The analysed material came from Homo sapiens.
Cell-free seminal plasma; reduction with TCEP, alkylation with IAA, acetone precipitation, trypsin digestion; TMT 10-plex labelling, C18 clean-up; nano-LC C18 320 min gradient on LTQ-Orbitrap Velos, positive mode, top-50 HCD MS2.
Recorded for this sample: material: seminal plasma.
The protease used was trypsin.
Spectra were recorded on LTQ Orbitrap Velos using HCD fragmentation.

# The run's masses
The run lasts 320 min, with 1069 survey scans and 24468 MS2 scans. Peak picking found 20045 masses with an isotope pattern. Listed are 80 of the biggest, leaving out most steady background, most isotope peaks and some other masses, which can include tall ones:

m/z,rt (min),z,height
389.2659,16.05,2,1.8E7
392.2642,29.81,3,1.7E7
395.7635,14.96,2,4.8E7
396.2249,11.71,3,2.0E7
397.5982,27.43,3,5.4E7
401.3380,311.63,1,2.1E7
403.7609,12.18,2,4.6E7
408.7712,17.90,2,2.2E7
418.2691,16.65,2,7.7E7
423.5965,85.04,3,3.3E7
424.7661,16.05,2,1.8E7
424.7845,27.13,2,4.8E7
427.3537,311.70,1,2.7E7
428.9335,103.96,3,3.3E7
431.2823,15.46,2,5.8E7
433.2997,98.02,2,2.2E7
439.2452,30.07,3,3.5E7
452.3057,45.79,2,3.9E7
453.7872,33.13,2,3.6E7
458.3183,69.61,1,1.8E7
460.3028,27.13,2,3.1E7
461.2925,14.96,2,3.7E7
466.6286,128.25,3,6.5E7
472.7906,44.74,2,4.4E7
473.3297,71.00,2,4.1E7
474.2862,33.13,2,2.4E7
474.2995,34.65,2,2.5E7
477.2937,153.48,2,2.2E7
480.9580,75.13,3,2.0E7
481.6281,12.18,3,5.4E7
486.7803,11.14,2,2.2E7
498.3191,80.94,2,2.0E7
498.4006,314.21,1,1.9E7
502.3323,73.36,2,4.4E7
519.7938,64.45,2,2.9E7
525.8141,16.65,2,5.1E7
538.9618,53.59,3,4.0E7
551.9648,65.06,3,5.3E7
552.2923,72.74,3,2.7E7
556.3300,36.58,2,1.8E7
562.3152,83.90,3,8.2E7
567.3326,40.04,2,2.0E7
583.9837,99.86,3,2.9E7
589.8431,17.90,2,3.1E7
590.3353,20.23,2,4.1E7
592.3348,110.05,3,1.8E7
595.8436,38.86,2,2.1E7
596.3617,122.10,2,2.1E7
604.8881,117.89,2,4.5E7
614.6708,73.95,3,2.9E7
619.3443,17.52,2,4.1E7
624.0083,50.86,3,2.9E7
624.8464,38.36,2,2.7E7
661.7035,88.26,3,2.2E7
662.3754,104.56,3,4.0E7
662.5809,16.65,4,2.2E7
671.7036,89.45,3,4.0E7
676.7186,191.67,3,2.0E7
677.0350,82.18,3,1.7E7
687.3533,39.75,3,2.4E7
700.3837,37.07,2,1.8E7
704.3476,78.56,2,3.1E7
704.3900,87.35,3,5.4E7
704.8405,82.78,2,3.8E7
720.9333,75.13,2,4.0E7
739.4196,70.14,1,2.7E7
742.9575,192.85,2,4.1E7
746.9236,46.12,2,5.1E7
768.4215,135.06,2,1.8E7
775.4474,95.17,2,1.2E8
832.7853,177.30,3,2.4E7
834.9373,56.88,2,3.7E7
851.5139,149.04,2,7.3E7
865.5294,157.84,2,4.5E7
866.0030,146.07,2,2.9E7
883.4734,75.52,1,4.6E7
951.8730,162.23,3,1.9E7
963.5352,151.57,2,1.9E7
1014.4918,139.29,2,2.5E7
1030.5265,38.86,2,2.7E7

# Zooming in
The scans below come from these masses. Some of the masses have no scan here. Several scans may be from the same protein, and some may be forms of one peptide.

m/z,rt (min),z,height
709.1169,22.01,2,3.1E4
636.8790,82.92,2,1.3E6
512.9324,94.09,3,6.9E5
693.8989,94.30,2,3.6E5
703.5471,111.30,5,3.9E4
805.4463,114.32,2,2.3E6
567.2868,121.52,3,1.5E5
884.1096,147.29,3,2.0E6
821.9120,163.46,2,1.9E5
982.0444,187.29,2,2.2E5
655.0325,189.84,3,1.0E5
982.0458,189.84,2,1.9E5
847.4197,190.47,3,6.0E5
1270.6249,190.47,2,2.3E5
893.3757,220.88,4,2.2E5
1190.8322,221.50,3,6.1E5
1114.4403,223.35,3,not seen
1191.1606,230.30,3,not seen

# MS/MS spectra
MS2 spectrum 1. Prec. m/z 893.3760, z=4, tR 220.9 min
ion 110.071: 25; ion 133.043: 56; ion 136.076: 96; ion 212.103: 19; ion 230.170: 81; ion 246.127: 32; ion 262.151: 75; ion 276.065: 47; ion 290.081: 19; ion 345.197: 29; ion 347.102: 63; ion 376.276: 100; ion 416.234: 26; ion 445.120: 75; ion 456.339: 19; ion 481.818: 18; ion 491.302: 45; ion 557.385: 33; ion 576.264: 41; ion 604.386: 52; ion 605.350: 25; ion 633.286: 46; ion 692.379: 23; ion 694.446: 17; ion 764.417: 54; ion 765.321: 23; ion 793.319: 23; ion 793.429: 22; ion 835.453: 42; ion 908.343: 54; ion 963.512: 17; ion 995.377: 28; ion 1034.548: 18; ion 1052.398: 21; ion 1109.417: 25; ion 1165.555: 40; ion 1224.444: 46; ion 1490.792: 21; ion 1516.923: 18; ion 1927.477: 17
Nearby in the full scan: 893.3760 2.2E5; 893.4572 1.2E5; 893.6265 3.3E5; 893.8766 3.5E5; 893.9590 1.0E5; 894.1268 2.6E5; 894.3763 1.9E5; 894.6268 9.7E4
Plausible peptides:
1. [+229.1629]-DAC[+57.0215]GC[+57.0215]DSGGDC[+57.0215]EC[+57.0215]LC[+57.0215]DAVAAYAQAC[+57.0215]LDK[+229.1629] (confidence 99%)
What each peak is: 376.276 y1; 136.076 imm. Y; 230.170 tag ion; 347.102 int C[+57.0215]DA; 133.043 imm. C(cam); 764.417 y4; 908.343 b6; 604.386 y3; 276.065 int C[+57.0215]D; 633.286 b4; 1224.444 b10; 491.302 y2; 835.453 y5; 576.264 b3; 345.197 b1; 995.377 b7; 416.234 b2; 1109.417 b9; 765.321 a5; 793.319 b5; 1052.398 b8; 290.081 int C[+57.0215]E; 1034.548 y7; 963.512 y6

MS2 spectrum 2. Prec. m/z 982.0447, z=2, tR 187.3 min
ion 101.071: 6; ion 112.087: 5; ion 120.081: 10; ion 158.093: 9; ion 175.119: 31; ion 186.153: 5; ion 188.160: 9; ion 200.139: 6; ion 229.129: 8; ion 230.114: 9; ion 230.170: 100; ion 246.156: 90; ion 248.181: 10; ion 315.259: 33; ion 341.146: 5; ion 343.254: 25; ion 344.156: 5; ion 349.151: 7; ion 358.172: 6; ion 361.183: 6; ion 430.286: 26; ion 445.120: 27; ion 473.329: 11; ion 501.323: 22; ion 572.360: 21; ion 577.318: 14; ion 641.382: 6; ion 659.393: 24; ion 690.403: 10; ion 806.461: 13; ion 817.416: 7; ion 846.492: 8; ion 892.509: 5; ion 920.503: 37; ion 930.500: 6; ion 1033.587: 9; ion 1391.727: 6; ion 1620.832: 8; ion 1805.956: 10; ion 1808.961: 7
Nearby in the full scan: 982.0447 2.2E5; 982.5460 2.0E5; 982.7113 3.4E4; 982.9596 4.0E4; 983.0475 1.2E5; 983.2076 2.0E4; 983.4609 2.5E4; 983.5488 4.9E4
Plausible peptides:
1. [+229.1629]-ISAASFNIITQQVDAR (confidence 99%)
What each peak is: 230.170 tag ion; 246.156 y2; 920.503 b7; 315.259 a1; 175.119 y1; 430.286 b2; 343.254 b1; 659.393 b5; 501.323 b3; 572.360 b4; 806.461 b6; 473.329 a3; 120.081 imm. F; 230.114 int TQ; 1033.587 b8; 158.093 y1-NH3; 1620.832 y15; 229.129 y2-NH3; 349.151 int SFN; 817.416 y7; 930.500 y8; 361.183 y3; 1391.727 y12; 358.172 int TQQ; 641.382 b5-H2O; 101.071 imm. Q; 344.156 y3-NH3; 892.509 a7; 112.087 imm. R-NH3

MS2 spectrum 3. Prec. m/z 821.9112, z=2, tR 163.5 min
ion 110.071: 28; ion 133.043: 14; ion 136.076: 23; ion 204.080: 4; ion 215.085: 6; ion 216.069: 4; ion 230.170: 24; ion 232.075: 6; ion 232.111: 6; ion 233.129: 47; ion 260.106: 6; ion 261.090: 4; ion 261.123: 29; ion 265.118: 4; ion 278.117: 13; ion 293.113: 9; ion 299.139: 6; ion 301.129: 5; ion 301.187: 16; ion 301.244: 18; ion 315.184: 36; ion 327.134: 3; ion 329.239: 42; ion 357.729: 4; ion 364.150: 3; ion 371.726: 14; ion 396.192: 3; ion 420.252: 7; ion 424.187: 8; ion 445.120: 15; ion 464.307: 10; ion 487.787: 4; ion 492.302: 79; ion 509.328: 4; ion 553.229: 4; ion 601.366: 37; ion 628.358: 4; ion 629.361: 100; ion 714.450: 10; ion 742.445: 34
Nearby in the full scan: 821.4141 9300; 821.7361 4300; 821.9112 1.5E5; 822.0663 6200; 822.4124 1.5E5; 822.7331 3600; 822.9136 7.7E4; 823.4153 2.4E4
Plausible peptides:
1. [+229.1629]-VYHLPYYEAC[+57.0215]V (confidence 99%)
What each peak is: 629.361 b3; 492.302 b2; 233.129 int PY-CO; 329.239 b1; 601.366 a3; 742.445 b4; 261.123 int PY; 110.071 imm. H; 230.170 tag ion; 136.076 imm. Y; 301.244 a1; 133.043 imm. C(cam); 278.117 y2; 464.307 a2; 714.450 a4; 293.113 int YE; 424.187 int PYY; 420.252 b5^2; 260.106 y2-H2O; 232.075 int AC[+57.0215]; 299.139 int YY-CO; 301.129 int YH; 553.229 int PYYE; 265.118 int YE-CO; 204.080 int AC[+57.0215]-CO; 364.150 int YEA; 327.134 int YY

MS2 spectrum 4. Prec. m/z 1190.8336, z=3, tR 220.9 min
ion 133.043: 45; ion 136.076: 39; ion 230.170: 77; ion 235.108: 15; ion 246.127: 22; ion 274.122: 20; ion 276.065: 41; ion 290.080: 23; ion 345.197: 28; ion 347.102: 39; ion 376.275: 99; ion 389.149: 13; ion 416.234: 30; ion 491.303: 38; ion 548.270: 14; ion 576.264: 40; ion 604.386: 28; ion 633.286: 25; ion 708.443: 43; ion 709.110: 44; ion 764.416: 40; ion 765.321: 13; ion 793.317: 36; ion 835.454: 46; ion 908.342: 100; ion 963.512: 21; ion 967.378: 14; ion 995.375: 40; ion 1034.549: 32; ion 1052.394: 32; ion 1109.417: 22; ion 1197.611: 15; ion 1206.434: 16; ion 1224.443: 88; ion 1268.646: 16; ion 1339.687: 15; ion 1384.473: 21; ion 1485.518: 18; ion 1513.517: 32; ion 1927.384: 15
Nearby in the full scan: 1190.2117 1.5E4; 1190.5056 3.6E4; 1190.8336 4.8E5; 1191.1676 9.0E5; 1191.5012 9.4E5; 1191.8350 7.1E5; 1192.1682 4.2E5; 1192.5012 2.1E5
Same neutral mass as scan 1, at another charge and at about the same time. Shared peaks include scan 1's b10, y1, y2, y3, y4, y5, y6 and y7.
Plausible peptides:
1. [+229.1629]-DAC[+57.0215]GC[+57.0215]DSGGDC[+57.0215]EC[+57.0215]LC[+57.0215]DAVAAYAQAC[+57.0215]LDK[+229.1629] (confidence 99%)
What each peak is: 908.342 b6; 376.275 y1; 1224.443 b10; 230.170 tag ion; 835.454 y5; 133.043 imm. C(cam); 276.065 int C[+57.0215]D; 995.375 b7; 576.264 b3; 764.416 y4; 136.076 imm. Y; 347.102 int C[+57.0215]DA; 491.303 y2; 793.317 b5; 1513.517 b12; 1052.394 b8; 1034.549 y7; 416.234 b2; 345.197 b1; 604.386 y3; 633.286 b4; 290.080 int C[+57.0215]E; 1109.417 b9; 246.127 int C[+57.0215]L-CO; 963.512 y6; 1384.473 b11; 274.122 int C[+57.0215]L; 1485.518 a12; 1268.646 y9; 1206.434 b10-H2O; 1197.611 y8; 235.108 int AY; 1339.687 y10; 548.270 a3; 967.378 a7; 765.321 a5; 389.149 int LC[+57.0215]D

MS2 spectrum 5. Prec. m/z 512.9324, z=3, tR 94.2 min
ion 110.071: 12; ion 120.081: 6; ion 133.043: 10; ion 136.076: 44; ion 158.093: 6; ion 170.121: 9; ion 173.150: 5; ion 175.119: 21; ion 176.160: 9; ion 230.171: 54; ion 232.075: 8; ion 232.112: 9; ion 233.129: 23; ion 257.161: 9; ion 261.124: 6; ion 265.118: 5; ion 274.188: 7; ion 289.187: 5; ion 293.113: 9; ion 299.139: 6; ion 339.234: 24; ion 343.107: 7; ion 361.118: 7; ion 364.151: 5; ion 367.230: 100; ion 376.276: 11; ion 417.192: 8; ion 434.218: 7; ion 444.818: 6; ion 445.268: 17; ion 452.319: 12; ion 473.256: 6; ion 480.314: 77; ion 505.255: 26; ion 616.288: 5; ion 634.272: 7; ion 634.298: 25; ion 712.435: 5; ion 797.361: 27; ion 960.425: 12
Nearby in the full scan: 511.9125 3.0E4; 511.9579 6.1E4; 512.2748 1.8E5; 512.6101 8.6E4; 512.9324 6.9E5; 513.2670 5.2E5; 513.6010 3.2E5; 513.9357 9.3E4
Plausible peptides:
1. [+229.1629]-HLPYYEAC[+57.0215]VR (confidence 99%)
What each peak is: 367.230 b1; 480.314 b2; 230.171 tag ion; 136.076 imm. Y; 797.361 y6; 505.255 y4; 634.298 y5; 339.234 a1; 233.129 int PY-CO; 175.119 y1; 110.071 imm. H; 452.319 a2; 960.425 y7; 133.043 imm. C(cam); 257.161 y2-NH3; 293.113 int YE; 417.192 y3-NH3; 232.075 int AC[+57.0215]; 434.218 y3; 274.188 y2; 361.118 int EAC[+57.0215]; 343.107 int EAC[+57.0215]-H2O; 261.124 int PY; 158.093 y1-NH3; 265.118 int YE-CO; 289.187 b3^2; 364.151 int YEA; 616.288 y5-H2O

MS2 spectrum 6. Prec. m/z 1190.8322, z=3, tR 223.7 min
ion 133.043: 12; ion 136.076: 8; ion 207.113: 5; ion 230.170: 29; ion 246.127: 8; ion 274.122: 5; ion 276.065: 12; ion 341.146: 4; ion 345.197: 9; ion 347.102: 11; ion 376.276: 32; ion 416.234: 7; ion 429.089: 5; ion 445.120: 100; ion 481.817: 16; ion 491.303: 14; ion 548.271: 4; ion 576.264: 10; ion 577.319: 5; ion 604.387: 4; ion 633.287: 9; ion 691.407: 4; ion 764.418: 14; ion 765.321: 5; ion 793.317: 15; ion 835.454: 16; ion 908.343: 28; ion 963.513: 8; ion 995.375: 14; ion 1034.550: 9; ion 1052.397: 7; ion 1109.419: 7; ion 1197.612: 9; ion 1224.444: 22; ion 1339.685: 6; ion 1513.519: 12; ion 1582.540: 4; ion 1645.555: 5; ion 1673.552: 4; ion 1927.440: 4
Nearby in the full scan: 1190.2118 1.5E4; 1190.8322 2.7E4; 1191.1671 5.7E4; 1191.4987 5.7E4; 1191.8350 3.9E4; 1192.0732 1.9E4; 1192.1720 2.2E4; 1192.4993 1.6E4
Same neutral mass as scan 1, at another charge, but 3 min later. Recurring here: that scan's b10, y1, y2, y3, y4, y5, y6 and y7.
Plausible peptides:
1. [+229.1629]-DAC[+57.0215]GC[+57.0215]DSGGDC[+57.0215]EC[+57.0215]LC[+57.0215]DAVAAYAQAC[+57.0215]LDK[+229.1629] (confidence 99%)
What each peak is: 376.276 y1; 230.170 tag ion; 908.343 b6; 1224.444 b10; 835.454 y5; 793.317 b5; 764.418 y4; 491.303 y2; 995.375 b7; 133.043 imm. C(cam); 1513.519 b12; 276.065 int C[+57.0215]D; 347.102 int C[+57.0215]DA; 576.264 b3; 345.197 b1; 1197.612 y8; 1034.550 y7; 633.287 b4; 136.076 imm. Y; 246.127 int C[+57.0215]L-CO; 963.513 y6; 416.234 b2; 1109.419 b9; 1052.397 b8; 1339.685 y10; 274.122 int C[+57.0215]L; 765.321 a5; 1645.555 a13; 604.387 y3; 1673.552 b13; 548.271 a3

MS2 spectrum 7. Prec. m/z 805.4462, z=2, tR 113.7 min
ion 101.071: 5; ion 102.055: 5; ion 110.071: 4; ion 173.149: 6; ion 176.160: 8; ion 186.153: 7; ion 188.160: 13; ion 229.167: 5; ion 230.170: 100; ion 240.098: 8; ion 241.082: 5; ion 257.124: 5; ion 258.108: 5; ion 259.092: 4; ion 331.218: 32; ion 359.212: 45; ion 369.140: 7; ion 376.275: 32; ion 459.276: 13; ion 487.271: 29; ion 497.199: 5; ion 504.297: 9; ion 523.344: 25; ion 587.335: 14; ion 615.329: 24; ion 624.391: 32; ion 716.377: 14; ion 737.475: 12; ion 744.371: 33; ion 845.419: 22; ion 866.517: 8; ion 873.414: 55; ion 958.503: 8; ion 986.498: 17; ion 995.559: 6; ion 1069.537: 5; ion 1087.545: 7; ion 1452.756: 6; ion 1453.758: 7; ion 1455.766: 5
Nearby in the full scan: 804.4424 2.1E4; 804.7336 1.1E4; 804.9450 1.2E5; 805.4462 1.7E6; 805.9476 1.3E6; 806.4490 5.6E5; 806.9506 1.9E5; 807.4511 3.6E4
Plausible peptides:
1. [+229.1629]-EQQEEITFK[+229.1629] (confidence 99%)
What each peak is: 230.170 tag ion; 873.414 b5; 359.212 b1; 744.371 b4; 376.275 y1; 331.218 a1; 624.391 y3; 487.271 b2; 523.344 y2; 615.329 b3; 845.419 a5; 986.498 b6; 587.335 a3; 716.377 a4; 459.276 a2; 737.475 y4; 866.517 y5; 240.098 int QE-H2O; 958.503 a6; 1087.545 b7; 995.559 y6; 258.108 int QE; 257.124 int QQ; 1069.537 b7-H2O; 102.055 imm. E; 101.071 imm. Q; 241.082 int EE-H2O; 259.092 int EE

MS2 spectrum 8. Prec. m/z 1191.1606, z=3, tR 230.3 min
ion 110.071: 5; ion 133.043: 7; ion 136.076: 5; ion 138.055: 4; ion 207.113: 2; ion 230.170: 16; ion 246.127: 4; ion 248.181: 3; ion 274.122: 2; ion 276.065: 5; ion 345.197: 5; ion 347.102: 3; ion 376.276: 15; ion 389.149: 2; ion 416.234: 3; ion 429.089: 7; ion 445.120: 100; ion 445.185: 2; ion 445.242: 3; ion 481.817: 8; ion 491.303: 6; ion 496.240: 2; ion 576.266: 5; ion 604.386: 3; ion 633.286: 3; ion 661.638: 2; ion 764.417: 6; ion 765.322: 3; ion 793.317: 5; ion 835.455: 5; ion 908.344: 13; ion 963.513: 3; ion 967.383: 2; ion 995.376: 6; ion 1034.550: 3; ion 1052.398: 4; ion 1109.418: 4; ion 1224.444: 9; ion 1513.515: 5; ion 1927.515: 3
Plausible peptides:
1. [+229.1629]-DAC[+57.0215]GC[+57.0215]DSGGDC[+57.0215]EC[+57.0215]LC[+57.0215]DAVAAYAQAC[+57.0215]LDK[+229.1629] selected as M+1 (confidence 75%)
What each peak is: 230.170 tag ion; 376.276 y1; 908.344 b6; 1224.444 b10; 133.043 imm. C(cam); 491.303 y2; 995.376 b7; 764.417 y4; 136.076 imm. Y; 576.266 b3; 793.317 b5; 345.197 b1; 835.455 y5; 1513.515 b12; 1052.398 b8; 1109.418 b9; 416.234 b2; 604.386 y3; 347.102 int C[+57.0215]DA; 633.286 b4; 765.322 a5; 963.513 y6; 1034.550 y7; 967.383 a7; 389.149 int LC[+57.0215]D

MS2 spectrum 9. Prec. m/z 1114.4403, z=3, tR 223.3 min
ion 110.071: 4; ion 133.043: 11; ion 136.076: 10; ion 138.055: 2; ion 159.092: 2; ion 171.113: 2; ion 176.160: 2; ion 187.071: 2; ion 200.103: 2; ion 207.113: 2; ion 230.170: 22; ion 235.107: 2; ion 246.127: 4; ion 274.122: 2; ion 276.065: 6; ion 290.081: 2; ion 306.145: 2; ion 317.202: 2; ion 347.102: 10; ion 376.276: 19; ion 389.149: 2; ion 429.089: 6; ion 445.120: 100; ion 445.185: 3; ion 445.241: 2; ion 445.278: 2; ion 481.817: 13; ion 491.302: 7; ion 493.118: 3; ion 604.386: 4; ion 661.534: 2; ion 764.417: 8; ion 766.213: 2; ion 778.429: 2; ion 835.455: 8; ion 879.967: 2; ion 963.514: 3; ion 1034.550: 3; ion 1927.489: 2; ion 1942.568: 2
Against scan 6, the neutral mass is about 229.18 Da lighter. Recurring here: scan 6's y1, y2, y3, y4, y5, y6 and y7. Shifted by that mass: scan 6's b7 to 766.213.
Plausible peptides:
1. DAC[+57.0215]GC[+57.0215]DSGGDC[+57.0215]EC[+57.0215]LC[+57.0215]DAVAAYAQAC[+57.0215]LDK[+229.1629] (confidence 90%)
What each peak is: 230.170 tag ion; 376.276 y1; 133.043 imm. C(cam); 347.102 b3; 136.076 imm. Y; 764.417 y4; 835.455 y5; 491.302 y2; 604.386 y3; 963.514 y6; 493.118 int C[+57.0215]GC[+57.0215]D; 1034.550 y7; 389.149 int LC[+57.0215]D; 766.213 b7; 187.071 b2; 306.145 int AAY

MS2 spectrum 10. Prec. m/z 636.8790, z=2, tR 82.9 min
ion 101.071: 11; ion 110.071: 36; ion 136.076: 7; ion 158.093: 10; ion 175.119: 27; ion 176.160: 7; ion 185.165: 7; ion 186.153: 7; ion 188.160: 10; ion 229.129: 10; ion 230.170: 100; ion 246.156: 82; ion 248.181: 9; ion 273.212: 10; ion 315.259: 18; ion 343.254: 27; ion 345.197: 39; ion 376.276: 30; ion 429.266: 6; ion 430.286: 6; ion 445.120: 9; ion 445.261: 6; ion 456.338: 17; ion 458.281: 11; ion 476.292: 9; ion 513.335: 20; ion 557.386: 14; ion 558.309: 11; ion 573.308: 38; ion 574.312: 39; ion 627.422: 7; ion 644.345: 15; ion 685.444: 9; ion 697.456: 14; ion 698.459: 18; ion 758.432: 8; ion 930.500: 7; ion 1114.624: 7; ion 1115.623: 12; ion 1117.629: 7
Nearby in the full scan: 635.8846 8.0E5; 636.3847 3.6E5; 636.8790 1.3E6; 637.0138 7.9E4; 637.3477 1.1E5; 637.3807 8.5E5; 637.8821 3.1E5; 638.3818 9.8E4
Against scan 2, the neutral mass is about 690.33 Da lighter. Recurring here: scan 2's b1, y1, y2 and y8.
Plausible peptides:
1. [+229.1629]-IITQQVDAR (confidence 99%)
What each peak is: 230.170 tag ion; 246.156 y2; 343.254 b1; 175.119 y1; 315.259 a1; 456.338 b2; 557.386 b3; 101.071 imm. Q; 158.093 y1-NH3; 229.129 y2-NH3; 685.444 b4; 930.500 y8

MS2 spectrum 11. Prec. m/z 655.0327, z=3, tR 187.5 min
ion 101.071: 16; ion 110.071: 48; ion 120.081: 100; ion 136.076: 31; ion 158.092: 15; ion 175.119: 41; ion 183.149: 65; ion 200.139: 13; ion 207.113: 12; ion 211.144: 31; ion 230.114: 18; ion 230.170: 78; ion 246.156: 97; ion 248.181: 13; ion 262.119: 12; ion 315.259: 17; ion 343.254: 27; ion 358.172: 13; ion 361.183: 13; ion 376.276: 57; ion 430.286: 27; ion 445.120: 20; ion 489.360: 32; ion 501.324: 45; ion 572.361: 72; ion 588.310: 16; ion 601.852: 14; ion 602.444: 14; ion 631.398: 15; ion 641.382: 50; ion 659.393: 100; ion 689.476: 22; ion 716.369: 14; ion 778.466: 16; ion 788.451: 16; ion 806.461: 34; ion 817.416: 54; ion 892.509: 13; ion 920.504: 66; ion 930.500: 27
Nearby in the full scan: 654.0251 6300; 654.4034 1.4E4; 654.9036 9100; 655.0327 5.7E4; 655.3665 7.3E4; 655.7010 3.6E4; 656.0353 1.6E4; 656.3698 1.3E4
Same neutral mass as scan 2, in a different charge state and at about the same time. Shared peaks include that scan's b5, b6, b7, y1, y2, y3, y7 and y8.
Plausible peptides:
1. [+229.1629]-ISAASFNIITQQVDAR (confidence 99%)
What each peak is: 659.393 b5; 120.081 imm. F; 246.156 y2; 230.170 tag ion; 572.361 b4; 920.504 b7; 817.416 y7; 641.382 b5-H2O; 501.324 b3; 175.119 y1; 806.461 b6; 343.254 b1; 930.500 y8; 430.286 b2; 230.114 int TQ; 315.259 a1; 788.451 b6-H2O; 588.310 y5; 101.071 imm. Q; 778.466 a6; 631.398 a5; 158.092 y1-NH3; 716.369 y6; 358.172 int TQQ; 892.509 a7; 361.183 y3; 262.119 int FN

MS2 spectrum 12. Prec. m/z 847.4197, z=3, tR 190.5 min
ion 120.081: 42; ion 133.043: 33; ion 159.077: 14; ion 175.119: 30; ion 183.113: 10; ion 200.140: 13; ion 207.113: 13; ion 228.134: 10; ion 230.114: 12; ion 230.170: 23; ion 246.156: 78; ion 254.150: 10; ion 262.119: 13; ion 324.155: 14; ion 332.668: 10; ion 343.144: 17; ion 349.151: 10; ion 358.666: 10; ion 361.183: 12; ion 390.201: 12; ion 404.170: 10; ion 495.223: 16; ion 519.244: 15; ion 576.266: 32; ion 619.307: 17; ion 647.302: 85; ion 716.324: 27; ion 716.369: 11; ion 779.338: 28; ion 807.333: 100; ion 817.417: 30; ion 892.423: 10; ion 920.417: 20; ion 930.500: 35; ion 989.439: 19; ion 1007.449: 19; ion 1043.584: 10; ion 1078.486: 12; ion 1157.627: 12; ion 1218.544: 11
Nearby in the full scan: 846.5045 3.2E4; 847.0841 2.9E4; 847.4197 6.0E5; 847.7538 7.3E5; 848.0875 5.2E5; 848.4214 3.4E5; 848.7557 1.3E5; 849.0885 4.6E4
Compared with scan 11, the neutral mass is about 577.16 Da heavier. The peaks in common include scan 11's y1, y2, y3, y6, y7 and y8. Shifted by that mass: scan 11's b1 to 920.417 (b6 here), b2 to 1007.449 (b7 here), b3 to 1078.486 (b8 here).
Plausible peptides:
1. [+229.1629]-C[+57.0215]EGAC[+57.0215]ISAASFNIITQQVDAR (confidence 99%)
What each peak is: 807.333 b5; 647.302 b4; 246.156 y2; 120.081 imm. F; 930.500 y8; 133.043 imm. C(cam); 576.266 b3; 175.119 y1; 817.417 y7; 779.338 a5; 230.170 tag ion; 920.417 b6; 989.439 b7-H2O; 1007.449 b7; 619.307 a4; 519.244 b2; 159.077 int SA; 200.140 int NI-CO; 262.119 int FN; 361.183 y3; 230.114 int TQ; 1078.486 b8; 1157.627 y10; 390.201 b1; 716.369 y6; 1218.544 b10-H2O; 228.134 int NI; 1043.584 y9; 892.423 a6; 349.151 int SFN

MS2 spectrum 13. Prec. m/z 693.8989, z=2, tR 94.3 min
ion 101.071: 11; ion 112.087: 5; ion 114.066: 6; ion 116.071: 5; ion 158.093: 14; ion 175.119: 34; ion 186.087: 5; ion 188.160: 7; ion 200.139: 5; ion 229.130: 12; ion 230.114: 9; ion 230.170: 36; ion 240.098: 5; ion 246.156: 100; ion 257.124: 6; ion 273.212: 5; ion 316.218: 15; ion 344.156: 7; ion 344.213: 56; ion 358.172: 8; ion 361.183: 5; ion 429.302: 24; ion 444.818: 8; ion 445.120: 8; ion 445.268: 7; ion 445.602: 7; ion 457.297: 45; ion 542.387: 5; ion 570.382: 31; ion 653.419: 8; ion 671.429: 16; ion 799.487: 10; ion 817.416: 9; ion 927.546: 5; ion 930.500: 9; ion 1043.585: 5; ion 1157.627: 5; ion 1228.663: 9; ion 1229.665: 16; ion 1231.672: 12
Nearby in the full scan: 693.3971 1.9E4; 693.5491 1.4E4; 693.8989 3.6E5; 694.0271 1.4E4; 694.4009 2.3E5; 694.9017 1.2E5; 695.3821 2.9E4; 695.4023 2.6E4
Compared with scan 10, the neutral mass is about 114.04 Da heavier. The peaks in common include that scan's y1, y2 and y8. Shifted by that mass: that scan's b1 to 457.297 (b2 here), b2 to 570.382 (b3 here), b3 to 671.429 (b4 here), b4 to 799.487 (b5 here).
Plausible peptides:
1. [+229.1629]-NIITQQVDAR (confidence 99%)
What each peak is: 246.156 y2; 344.213 b1; 457.297 b2; 230.170 tag ion; 175.119 y1; 570.382 b3; 429.302 a2; 671.429 b4; 316.218 a1; 158.093 y1-NH3; 229.130 y2-NH3; 101.071 imm. Q; 799.487 b5; 230.114 int TQ; 930.500 y8; 817.416 y7; 358.172 int TQQ; 653.419 b4-H2O; 344.156 y3-NH3; 257.124 int QQ; 112.087 imm. R-NH3; 927.546 b6; 361.183 y3; 542.387 a3; 1043.585 y9

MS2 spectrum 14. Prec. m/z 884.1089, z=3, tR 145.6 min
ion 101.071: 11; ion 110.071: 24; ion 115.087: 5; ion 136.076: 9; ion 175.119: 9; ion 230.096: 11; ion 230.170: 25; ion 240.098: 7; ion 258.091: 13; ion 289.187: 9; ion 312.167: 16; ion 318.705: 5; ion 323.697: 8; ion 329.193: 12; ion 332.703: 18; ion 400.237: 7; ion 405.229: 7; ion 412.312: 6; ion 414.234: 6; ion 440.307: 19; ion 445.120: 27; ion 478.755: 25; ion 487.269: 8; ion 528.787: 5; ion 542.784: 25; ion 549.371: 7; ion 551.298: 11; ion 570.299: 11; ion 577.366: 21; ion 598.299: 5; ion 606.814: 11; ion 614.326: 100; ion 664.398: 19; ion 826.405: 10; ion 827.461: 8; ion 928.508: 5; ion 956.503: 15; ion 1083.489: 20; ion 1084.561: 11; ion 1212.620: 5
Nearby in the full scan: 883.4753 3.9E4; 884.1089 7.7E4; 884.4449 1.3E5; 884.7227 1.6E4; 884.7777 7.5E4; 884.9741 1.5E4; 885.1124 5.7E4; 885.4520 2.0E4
Plausible peptides:
1. [+229.1629]-PLHSYEQQLELPC[+57.0215]PDPSTPGR (confidence 99%)
What each peak is: 614.326 y6; 478.755 b6^2; 542.784 b7^2; 230.170 tag ion; 110.071 imm. H; 577.366 b3; 1083.489 y10; 440.307 b2; 664.398 b4; 332.703 b4^2; 312.167 y3-NH3; 956.503 b6; 258.091 int PC[+57.0215]; 329.193 y3; 606.814 b8^2; 230.096 int PC[+57.0215]-CO; 1084.561 b7; 101.071 imm. Q; 826.405 y8; 136.076 imm. Y; 289.187 b3^2; 175.119 y1; 827.461 b5; 323.697 b4-H2O^2; 405.229 b5-H2O^2; 549.371 a3; 412.312 a2; 414.234 b5^2; 598.299 b8-NH3^2; 928.508 a6; 1212.620 b8

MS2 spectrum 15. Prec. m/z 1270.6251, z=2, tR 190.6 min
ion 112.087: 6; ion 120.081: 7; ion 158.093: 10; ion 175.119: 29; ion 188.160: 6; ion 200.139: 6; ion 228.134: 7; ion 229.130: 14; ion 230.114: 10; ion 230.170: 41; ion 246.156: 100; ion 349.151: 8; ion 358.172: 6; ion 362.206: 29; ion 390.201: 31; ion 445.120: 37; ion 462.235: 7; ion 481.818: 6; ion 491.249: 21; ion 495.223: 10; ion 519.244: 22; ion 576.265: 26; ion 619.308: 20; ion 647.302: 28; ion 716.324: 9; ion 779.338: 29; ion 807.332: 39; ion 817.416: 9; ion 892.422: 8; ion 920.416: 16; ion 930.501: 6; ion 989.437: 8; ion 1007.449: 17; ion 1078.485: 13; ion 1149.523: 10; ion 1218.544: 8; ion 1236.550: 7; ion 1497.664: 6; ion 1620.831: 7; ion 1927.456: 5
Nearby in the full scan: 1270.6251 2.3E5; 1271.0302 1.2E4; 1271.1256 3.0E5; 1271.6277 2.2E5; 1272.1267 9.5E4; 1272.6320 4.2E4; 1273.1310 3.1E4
The same neutral mass as scan 12, in a different charge state and at about the same time. Shared peaks include that scan's b5, b6, b7, b8, y1, y2, y7 and y8.
Plausible peptides:
1. [+229.1629]-C[+57.0215]EGAC[+57.0215]ISAASFNIITQQVDAR (confidence 99%)
What each peak is: 246.156 y2; 230.170 tag ion; 807.332 b5; 390.201 b1; 362.206 a1; 175.119 y1; 779.338 a5; 647.302 b4; 576.265 b3; 519.244 b2; 491.249 a2; 619.308 a4; 1007.449 b7; 920.416 b6; 229.130 y2-NH3; 1078.485 b8; 230.114 int TQ; 1149.523 b9; 158.093 y1-NH3; 817.416 y7; 892.422 a6; 349.151 int SFN; 989.437 b7-H2O; 1218.544 b10-H2O; 1236.550 b10; 462.235 int SFNI; 120.081 imm. F; 1620.831 y15; 228.134 int NI; 1497.664 b12; 112.087 imm. R-NH3; 200.139 int NI-CO; 930.501 y8; 358.172 int TQQ

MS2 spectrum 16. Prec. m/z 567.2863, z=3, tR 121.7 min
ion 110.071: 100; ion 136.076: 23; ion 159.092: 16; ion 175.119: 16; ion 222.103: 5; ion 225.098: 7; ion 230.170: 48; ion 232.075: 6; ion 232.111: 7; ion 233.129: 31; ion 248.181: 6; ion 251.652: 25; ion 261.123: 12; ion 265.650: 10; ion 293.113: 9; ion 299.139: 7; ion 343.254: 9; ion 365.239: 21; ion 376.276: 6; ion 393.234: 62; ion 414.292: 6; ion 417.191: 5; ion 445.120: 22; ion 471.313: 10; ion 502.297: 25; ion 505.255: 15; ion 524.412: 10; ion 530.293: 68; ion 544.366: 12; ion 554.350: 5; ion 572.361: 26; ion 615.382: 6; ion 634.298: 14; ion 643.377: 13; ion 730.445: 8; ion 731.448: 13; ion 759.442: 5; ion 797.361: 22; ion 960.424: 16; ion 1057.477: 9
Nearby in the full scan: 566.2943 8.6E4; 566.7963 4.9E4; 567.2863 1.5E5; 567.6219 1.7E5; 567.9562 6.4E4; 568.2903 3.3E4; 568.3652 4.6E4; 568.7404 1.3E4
Compared with scan 5, this peptide measures about 163.06 Da heavier. The peaks in common include scan 5's y1, y4, y5, y6 and y7. Shifted by that mass: that scan's b1 to 530.293 (b2 here), b2 to 643.377 (b3 here).
Plausible peptides:
1. [+229.1629]-YHLPYYEAC[+57.0215]VR (confidence 99%)
What each peak is: 110.071 imm. H; 530.293 b2; 393.234 b1; 230.170 tag ion; 233.129 int PY-CO; 502.297 a2; 136.076 imm. Y; 797.361 y6; 365.239 a1; 175.119 y1; 960.424 y7; 505.255 y4; 634.298 y5; 643.377 b3; 261.123 int PY; 265.650 b2^2; 293.113 int YE; 1057.477 y8; 232.075 int AC[+57.0215]; 615.382 a3; 417.191 y3-NH3

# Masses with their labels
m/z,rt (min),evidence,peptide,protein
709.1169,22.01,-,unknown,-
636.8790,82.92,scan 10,[+229.1629]-IITQQVDAR,MUC6
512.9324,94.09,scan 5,[+229.1629]-HLPYYEAC[+57.0215]VR,MUC6
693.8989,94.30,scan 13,[+229.1629]-NIITQQVDAR,MUC6
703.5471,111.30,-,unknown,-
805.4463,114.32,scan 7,[+229.1629]-EQQEEITFK[+229.1629],MUC6
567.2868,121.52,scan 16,[+229.1629]-YHLPYYEAC[+57.0215]VR,MUC6
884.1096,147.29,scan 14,[+229.1629]-PLHSYEQQLELPC[+57.0215]PDPSTPGR,MUC6
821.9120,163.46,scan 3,[+229.1629]-VYHLPYYEAC[+57.0215]V,MUC6
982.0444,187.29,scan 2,[+229.1629]-ISAASFNIITQQVDAR,MUC6
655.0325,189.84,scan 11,[+229.1629]-ISAASFNIITQQVDAR,MUC6
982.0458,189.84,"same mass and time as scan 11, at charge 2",[+229.1629]-ISAASFNIITQQVDAR,MUC6
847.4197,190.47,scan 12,[+229.1629]-C[+57.0215]EGAC[+57.0215]ISAASFNIITQQVDAR,MUC6
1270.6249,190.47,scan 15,[+229.1629]-C[+57.0215]EGAC[+57.0215]ISAASFNIITQQVDAR,MUC6
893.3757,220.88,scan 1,[+229.1629]-DAC[+57.0215]GC[+57.0215]DSGGDC[+57.0215]EC[+57.0215]LC[+57.0215]DAVAAYAQAC[+57.0215]LDK[+229.1629],MUC6
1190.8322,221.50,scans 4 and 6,[+229.1629]-DAC[+57.0215]GC[+57.0215]DSGGDC[+57.0215]EC[+57.0215]LC[+57.0215]DAVAAYAQAC[+57.0215]LDK[+229.1629],MUC6
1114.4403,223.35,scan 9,DAC[+57.0215]GC[+57.0215]DSGGDC[+57.0215]EC[+57.0215]LC[+57.0215]DAVAAYAQAC[+57.0215]LDK[+229.1629],MUC6
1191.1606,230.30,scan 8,[+229.1629]-DAC[+57.0215]GC[+57.0215]DSGGDC[+57.0215]EC[+57.0215]LC[+57.0215]DAVAAYAQAC[+57.0215]LDK[+229.1629] selected as M+1 (uncertain),"MUC6, if the peptide is right"

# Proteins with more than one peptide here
- Scans 1, 2, 3, 4, 5, 6, 7, 9, 10, 11, 12, 13, 14, 15 and 16: 10 peptides of Mucin-6 (MUC6, Q6W4X9). These scans cover residues 1076-1115, 2353-2361, 2372-2392 and 2398-2418 of its 2439 residues. Scan 8 may belong here too.